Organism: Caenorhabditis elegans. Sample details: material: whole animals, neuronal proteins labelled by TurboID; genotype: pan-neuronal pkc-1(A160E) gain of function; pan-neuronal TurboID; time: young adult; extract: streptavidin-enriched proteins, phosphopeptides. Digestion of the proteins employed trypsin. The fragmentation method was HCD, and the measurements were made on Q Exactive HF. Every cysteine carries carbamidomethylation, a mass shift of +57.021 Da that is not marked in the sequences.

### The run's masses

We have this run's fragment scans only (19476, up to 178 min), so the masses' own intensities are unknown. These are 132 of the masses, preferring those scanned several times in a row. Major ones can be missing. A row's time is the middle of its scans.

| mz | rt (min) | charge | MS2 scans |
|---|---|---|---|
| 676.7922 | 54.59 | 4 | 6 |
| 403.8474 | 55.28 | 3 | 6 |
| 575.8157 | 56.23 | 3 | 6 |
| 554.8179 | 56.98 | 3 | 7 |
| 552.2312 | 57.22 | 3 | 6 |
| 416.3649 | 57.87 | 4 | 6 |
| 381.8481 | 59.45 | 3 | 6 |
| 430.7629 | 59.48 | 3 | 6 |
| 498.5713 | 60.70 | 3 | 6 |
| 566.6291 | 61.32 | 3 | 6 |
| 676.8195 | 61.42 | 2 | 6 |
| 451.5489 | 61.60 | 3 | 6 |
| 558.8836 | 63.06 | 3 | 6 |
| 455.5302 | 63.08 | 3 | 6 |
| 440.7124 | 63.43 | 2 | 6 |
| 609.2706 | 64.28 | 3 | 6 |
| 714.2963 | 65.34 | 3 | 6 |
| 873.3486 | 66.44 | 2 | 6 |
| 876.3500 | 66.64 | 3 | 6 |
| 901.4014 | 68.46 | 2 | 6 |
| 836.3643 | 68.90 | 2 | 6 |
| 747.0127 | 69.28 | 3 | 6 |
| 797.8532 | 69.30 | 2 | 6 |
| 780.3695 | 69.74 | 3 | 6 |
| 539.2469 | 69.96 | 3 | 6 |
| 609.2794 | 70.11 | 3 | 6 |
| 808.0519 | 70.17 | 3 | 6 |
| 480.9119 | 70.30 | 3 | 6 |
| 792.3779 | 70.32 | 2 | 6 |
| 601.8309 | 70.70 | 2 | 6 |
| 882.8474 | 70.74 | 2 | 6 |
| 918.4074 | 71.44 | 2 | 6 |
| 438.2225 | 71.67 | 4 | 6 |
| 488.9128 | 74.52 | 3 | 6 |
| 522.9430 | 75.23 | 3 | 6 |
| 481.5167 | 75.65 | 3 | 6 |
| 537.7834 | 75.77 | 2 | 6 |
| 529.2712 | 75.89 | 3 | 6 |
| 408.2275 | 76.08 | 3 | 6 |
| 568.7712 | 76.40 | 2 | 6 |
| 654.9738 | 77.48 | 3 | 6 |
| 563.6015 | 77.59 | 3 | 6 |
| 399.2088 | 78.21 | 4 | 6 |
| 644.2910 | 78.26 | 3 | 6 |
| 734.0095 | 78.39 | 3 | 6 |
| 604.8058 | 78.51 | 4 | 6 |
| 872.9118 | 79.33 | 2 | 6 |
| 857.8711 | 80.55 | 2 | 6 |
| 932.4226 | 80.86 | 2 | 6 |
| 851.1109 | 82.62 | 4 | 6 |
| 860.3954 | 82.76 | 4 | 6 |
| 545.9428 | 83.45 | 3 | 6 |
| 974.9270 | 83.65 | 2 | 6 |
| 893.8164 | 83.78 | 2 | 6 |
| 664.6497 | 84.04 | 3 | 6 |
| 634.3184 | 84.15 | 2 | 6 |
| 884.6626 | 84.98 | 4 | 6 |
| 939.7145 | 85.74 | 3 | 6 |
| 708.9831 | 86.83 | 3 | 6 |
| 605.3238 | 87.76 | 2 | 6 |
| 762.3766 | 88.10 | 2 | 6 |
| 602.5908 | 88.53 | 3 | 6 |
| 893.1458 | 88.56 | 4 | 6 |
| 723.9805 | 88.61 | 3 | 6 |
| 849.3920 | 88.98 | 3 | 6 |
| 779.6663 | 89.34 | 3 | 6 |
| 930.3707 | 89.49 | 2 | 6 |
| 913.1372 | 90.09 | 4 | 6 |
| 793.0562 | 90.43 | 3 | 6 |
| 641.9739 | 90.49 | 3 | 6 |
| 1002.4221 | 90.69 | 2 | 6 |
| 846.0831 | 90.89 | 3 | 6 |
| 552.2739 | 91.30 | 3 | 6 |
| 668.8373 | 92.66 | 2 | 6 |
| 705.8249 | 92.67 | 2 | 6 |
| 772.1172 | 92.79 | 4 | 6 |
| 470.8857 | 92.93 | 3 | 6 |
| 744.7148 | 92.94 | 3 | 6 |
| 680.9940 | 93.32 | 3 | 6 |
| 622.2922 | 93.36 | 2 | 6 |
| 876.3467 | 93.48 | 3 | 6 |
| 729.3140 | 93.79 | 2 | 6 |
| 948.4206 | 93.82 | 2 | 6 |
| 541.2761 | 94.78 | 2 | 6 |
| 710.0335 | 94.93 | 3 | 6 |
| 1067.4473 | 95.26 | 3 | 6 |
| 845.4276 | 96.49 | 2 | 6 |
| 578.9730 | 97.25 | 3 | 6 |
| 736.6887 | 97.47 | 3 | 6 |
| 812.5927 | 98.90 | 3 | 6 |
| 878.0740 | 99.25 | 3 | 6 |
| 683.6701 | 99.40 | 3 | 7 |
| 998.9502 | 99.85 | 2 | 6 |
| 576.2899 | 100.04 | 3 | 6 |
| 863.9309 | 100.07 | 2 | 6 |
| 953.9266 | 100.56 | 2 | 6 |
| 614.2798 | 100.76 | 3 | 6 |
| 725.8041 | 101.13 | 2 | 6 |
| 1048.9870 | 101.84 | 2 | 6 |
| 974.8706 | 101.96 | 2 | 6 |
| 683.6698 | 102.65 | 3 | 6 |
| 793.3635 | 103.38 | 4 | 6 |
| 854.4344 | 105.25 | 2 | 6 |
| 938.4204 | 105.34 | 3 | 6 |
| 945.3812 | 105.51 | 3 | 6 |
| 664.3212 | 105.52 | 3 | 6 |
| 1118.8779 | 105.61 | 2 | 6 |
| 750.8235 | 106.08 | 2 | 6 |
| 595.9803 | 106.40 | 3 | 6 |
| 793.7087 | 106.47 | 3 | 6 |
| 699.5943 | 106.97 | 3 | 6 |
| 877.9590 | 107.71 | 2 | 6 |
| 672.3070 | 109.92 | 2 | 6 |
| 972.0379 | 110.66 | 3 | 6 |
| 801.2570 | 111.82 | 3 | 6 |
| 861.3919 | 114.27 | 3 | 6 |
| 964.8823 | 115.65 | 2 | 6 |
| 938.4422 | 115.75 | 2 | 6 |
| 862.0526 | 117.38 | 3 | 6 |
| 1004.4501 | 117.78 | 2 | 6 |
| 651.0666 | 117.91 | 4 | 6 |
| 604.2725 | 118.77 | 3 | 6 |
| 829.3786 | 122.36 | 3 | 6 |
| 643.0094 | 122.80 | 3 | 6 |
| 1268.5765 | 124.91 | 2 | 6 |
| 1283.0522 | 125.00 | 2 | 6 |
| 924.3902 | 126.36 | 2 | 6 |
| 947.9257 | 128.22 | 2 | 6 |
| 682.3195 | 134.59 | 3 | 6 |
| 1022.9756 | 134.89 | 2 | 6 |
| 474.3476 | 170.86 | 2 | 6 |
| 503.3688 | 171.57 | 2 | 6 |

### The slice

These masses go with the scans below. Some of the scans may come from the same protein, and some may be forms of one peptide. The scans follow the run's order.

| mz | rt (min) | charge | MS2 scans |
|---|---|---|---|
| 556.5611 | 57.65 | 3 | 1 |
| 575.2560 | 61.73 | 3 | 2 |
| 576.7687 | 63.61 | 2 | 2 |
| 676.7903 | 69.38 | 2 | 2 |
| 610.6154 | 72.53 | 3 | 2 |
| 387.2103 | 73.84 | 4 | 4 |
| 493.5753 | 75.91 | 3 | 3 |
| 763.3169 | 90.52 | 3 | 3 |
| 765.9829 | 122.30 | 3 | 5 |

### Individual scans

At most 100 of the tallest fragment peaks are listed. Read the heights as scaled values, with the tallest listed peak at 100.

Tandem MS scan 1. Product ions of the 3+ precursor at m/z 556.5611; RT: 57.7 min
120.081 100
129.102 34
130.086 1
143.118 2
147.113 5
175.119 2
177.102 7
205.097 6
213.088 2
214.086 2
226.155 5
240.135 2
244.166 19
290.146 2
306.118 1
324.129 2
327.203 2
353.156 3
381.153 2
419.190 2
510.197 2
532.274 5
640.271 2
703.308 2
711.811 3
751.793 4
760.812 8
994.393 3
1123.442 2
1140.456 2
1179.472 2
Assigned peaks: y1 (147.11), y2 (244.17), y5 (640.27), y9 (1140.46), y13++ (760.81), b2 (205.10), y1-H2O (129.10), y1-NH3 (130.09), y2-H2O (226.16), y3-H3PO4 (327.20), y8-NH3 (994.39), y13-H3PO4++ (711.81), y13-H2O++ (751.79), a2 (177.10), int EGH-H2O (306.12), int EGH (324.13), int GEGH (381.15), immonium F (120.08)
Ranked matches:
1. FGEGHEQENTNT[+79.9663]PK [0.90]
2. FGEGHEQENT[+79.9663]NTPK [0.10]
The peaks do not settle the modification site.
From: Transcriptional activator plp-1 (plp-1, Q94230)

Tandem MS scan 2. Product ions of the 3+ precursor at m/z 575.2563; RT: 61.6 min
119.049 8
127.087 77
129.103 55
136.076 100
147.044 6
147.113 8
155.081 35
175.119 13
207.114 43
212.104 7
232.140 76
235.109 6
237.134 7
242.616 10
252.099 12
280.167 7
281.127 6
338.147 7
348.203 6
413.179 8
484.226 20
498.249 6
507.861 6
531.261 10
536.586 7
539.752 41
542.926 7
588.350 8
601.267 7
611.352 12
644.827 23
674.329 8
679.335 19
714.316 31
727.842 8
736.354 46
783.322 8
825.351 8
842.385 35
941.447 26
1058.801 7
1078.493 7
Assigned peaks: y1 (175.12), y2 (232.14), y4 (484.23), y4++ (242.62), y6 (714.32), y7 (842.39), y8 (941.45), y9 (1078.49), y9++ (539.75), y11++ (644.83), b2 (155.08), b7 (783.32), y7-NH3 (825.35), y7-NH3++ (413.18), y12-H3PO4++ (679.34), y13-H3PO4++ (736.35), b3-NH3 (252.10), b4-H3PO4 (338.15), a2 (127.09), int PN (212.10), int HV (237.13), int PIH (348.20)
Ranked matches:
1. GPNS[+79.9663]PIHVQTEHDGR [0.99]
From: SHSP domain-containing protein (hsp-43, B0M0L8)

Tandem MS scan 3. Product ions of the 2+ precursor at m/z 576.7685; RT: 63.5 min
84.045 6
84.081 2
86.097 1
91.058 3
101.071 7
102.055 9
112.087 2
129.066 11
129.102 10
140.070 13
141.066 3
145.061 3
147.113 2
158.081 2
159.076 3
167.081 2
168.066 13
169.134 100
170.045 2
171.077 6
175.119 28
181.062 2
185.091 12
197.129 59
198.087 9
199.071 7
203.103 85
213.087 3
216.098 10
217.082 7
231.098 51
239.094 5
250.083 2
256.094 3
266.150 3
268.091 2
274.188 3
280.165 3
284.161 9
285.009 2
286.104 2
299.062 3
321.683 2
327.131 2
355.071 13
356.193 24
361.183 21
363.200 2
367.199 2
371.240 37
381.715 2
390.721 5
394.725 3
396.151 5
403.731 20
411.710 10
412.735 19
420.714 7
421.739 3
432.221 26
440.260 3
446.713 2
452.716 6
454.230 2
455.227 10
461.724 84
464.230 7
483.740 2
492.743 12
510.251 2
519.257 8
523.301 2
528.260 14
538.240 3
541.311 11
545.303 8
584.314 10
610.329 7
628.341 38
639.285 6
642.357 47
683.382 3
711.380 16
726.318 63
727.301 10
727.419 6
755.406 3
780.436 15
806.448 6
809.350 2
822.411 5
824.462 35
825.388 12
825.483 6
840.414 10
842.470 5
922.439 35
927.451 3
Assigned peaks: y1 (175.12), y2 (274.19), y3 (371.24), y4 (538.24), y5 (639.29), y6 (726.32), y7 (825.39), y8 (922.44), y8++ (461.72), b2 (231.10), y4-H3PO4 (440.26), y5-H3PO4 (541.31), y6-H3PO4 (628.34), y8-H3PO4 (824.46), y8-H3PO4++ (412.74), y8-H2O++ (452.72), b2-H2O (213.09), a2 (203.10), int PV-CO (169.13), int PV (197.13), int PVS-H2O (266.15), int PVS (284.16), immonium E-H2O (84.05), immonium E (102.06), immonium R-NH3 (112.09)
Ranked matches:
1. TEPVSTS[+79.9663]PVR [0.98]
From: C2H2-type domain-containing protein (CELE_D2030.7, P90792)

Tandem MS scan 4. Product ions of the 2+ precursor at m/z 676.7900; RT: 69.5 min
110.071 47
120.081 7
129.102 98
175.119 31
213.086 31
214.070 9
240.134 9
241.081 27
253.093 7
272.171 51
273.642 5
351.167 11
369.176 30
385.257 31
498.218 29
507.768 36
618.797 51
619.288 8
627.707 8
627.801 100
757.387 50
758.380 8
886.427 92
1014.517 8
Assigned peaks: y1 (175.12), y2 (272.17), y3 (385.26), y6 (757.39), y7 (886.43), y8 (1014.52), y8++ (507.77), b2-H3PO4 (241.08), b3-H3PO4 (369.18), b4-H3PO4 (498.22), precursor-H3PO4++ (627.80)
Ranked matches:
1. [+42.0106]-S[+79.9663]EKEENELPR [0.99]
From: Major facilitator superfamily (MFS) profile domain-containing protein (mfsd-8.3, Q9N3G2)

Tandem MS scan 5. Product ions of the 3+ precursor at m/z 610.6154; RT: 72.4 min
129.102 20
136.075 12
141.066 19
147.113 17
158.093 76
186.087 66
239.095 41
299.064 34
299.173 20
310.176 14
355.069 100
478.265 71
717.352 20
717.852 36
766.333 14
Assigned peaks: y1 (147.11), y2 (310.18), y4 (478.27), y14++ (766.33), b2 (186.09), b3 (299.17), y1-H2O (129.10), y14-H3PO4++ (717.35), a2 (158.09), immonium Y (136.08)
Ranked matches:
1. NAIGGAES[+79.9663]ESEKVPAYK [0.45]
2. NAIGGAESES[+79.9663]EKVPAYK [0.40]
The peaks do not settle the modification site.
From: Amino acid transporter protein 6 (aat-6, Q22397)

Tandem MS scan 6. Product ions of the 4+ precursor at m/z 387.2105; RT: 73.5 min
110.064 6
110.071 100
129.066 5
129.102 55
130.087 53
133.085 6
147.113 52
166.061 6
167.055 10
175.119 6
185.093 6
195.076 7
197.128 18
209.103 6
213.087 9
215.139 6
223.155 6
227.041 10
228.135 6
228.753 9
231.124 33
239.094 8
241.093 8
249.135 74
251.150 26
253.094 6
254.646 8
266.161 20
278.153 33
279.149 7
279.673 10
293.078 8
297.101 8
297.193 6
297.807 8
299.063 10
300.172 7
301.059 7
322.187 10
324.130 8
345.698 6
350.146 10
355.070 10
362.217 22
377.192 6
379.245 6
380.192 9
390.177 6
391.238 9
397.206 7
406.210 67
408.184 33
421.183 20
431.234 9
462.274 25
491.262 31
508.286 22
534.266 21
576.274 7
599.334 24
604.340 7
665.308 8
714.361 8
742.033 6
Assigned peaks: y1 (147.11), y2 (278.15), y3 (391.24), y4 (462.27), y5 (599.33), y5++ (300.17), y6 (714.36), y7++ (406.21), b2 (266.16), b3 (379.25), b4 (508.29), b4++ (254.65), y1-H2O (129.10), y1-NH3 (130.09), y7-H2O++ (397.21), b2-NH3 (249.14), b3-NH3 (362.22), b4-NH3 (491.26), b5-NH3 (604.34), b9-NH3++ (534.27), int PD-CO (185.09), int HA (209.10), int PD (213.09), int HL-CO (223.16), int IN (228.14), int HL (251.15), int DH (253.09), int HAI (322.19), int DHA (324.13), int PDH (350.15), int HLE (380.19), int PDHA (421.18), int PDHAIM (665.31), immonium H (110.07)
Ranked matches:
1. KHLEINPDHAIMK [0.99]
From: Heat shock protein 90 (hsp-90, Q18688)

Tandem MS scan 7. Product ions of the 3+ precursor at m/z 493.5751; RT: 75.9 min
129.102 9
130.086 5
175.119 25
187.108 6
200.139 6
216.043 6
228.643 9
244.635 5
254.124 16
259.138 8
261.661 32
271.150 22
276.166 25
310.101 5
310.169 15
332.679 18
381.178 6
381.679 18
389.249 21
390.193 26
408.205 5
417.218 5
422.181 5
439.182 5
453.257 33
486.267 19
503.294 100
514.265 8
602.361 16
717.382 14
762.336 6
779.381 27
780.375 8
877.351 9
Assigned peaks: y1 (175.12), y2 (276.17), y3 (389.25), y4 (503.29), y5 (602.36), y6 (717.38), b2 (271.15), b6 (762.34), b7 (877.35), b7++ (439.18), y2-NH3 (259.14), y4-NH3 (486.27), b2-NH3 (254.12), b4-H3PO4 (453.26), b6-H3PO4++ (332.68), b7-H3PO4 (779.38), b7-H3PO4++ (390.19)
Ranked matches:
1. NRLS[+79.9663]PNDVNITR [0.99]
From: SHSP domain-containing protein (hsp-43, B0M0L8)

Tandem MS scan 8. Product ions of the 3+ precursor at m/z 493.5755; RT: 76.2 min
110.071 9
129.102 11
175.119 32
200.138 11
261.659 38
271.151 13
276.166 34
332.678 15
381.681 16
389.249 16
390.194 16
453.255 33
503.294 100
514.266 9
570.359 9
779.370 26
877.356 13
The same precursor as scan 7 and at about the same time. Shared peaks include that scan's b2, b7, y1, y2, y3 and y4.
Assigned peaks: y1 (175.12), y2 (276.17), y3 (389.25), y4 (503.29), b2 (271.15), b7 (877.36), b4-H3PO4 (453.26), b6-H3PO4++ (332.68), b7-H3PO4 (779.37), b7-H3PO4++ (390.19)
Ranked matches:
1. NRLS[+79.9663]PNDVNITR [0.99]
From: SHSP domain-containing protein (hsp-43, B0M0L8)

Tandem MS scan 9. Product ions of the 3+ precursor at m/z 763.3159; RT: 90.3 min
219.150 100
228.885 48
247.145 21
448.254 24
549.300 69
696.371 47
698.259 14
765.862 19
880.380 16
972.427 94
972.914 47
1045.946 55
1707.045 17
Assigned peaks: y4 (448.25), y5 (549.30), y6 (696.37), y16++ (880.38), b2 (247.15), y18-H3PO4++ (972.43), y19-H3PO4++ (1045.95), a2 (219.15)
Ranked matches:
1. VFS[+79.9663]DDDDRGSTTTDFTSVSR [0.60]
2. VFSDDDDRGSTT[+79.9663]TDFTSVSR [0.10]
3. VFSDDDDRGSTTT[+79.9663]DFTSVSR [0.05]
4. VFSDDDDRGS[+79.9663]TTTDFTSVSR [0.05]
5. something unlisted [0.20]
The peaks do not settle the modification site.
From: DiSHevelled related (dsh-1, A0A0K3AUI8)

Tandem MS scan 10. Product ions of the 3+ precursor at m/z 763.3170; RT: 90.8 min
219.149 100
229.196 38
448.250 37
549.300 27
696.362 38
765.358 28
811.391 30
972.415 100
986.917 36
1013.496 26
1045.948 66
Assigned peaks: y4 (448.25), y5 (549.30), y6 (696.36), y7 (811.39), y9 (1013.50), y14++ (765.36), y18-H3PO4++ (972.42), y19-H3PO4++ (1045.95), a2 (219.15)
Ranked matches:
1. VFS[+79.9663]DDDDRGSTTTDFTSVSR [0.85]
2. something unlisted [0.15]
From: DiSHevelled related (dsh-1, A0A0K3AUI8)

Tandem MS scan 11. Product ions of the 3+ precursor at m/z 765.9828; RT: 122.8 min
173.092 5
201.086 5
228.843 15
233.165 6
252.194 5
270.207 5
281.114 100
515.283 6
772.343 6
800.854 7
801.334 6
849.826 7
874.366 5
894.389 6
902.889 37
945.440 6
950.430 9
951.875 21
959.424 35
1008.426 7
Assigned peaks: nothing assigned
Ranked matches: none found

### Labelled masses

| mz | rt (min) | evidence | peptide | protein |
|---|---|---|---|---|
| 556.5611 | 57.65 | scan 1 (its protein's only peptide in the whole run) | FGEGHEQENTNT[+79.9663]PK (site uncertain) | plp-1 (rests on one peptide) |
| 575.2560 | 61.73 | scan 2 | GPNS[+79.9663]PIHVQTEHDGR | hsp-43 |
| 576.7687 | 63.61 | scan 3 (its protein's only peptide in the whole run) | TEPVSTS[+79.9663]PVR | C2H2-type domain-containing protein (P90792) (rests on one peptide) |
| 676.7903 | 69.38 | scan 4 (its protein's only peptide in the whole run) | [+42.0106]-S[+79.9663]EKEENELPR | mfsd-8.3 (rests on one peptide) |
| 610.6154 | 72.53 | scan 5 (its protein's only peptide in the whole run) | NAIGGAES[+79.9663]ESEKVPAYK (site uncertain) | aat-6 (rests on one peptide) |
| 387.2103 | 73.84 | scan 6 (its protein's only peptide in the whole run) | KHLEINPDHAIMK | hsp-90 (rests on one peptide) |
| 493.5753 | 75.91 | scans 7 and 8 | NRLS[+79.9663]PNDVNITR | hsp-43 |
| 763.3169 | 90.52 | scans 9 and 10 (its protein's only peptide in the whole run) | VFS[+79.9663]DDDDRGSTTTDFTSVSR | dsh-1 (rests on one peptide) |
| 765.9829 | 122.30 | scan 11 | unassigned | - |

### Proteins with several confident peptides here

- Scans 2, 7 and 8: 2 peptides of SHSP domain-containing protein (hsp-43, B0M0L8). These scans cover residues 223-237 and 271-282 of its 393 residues.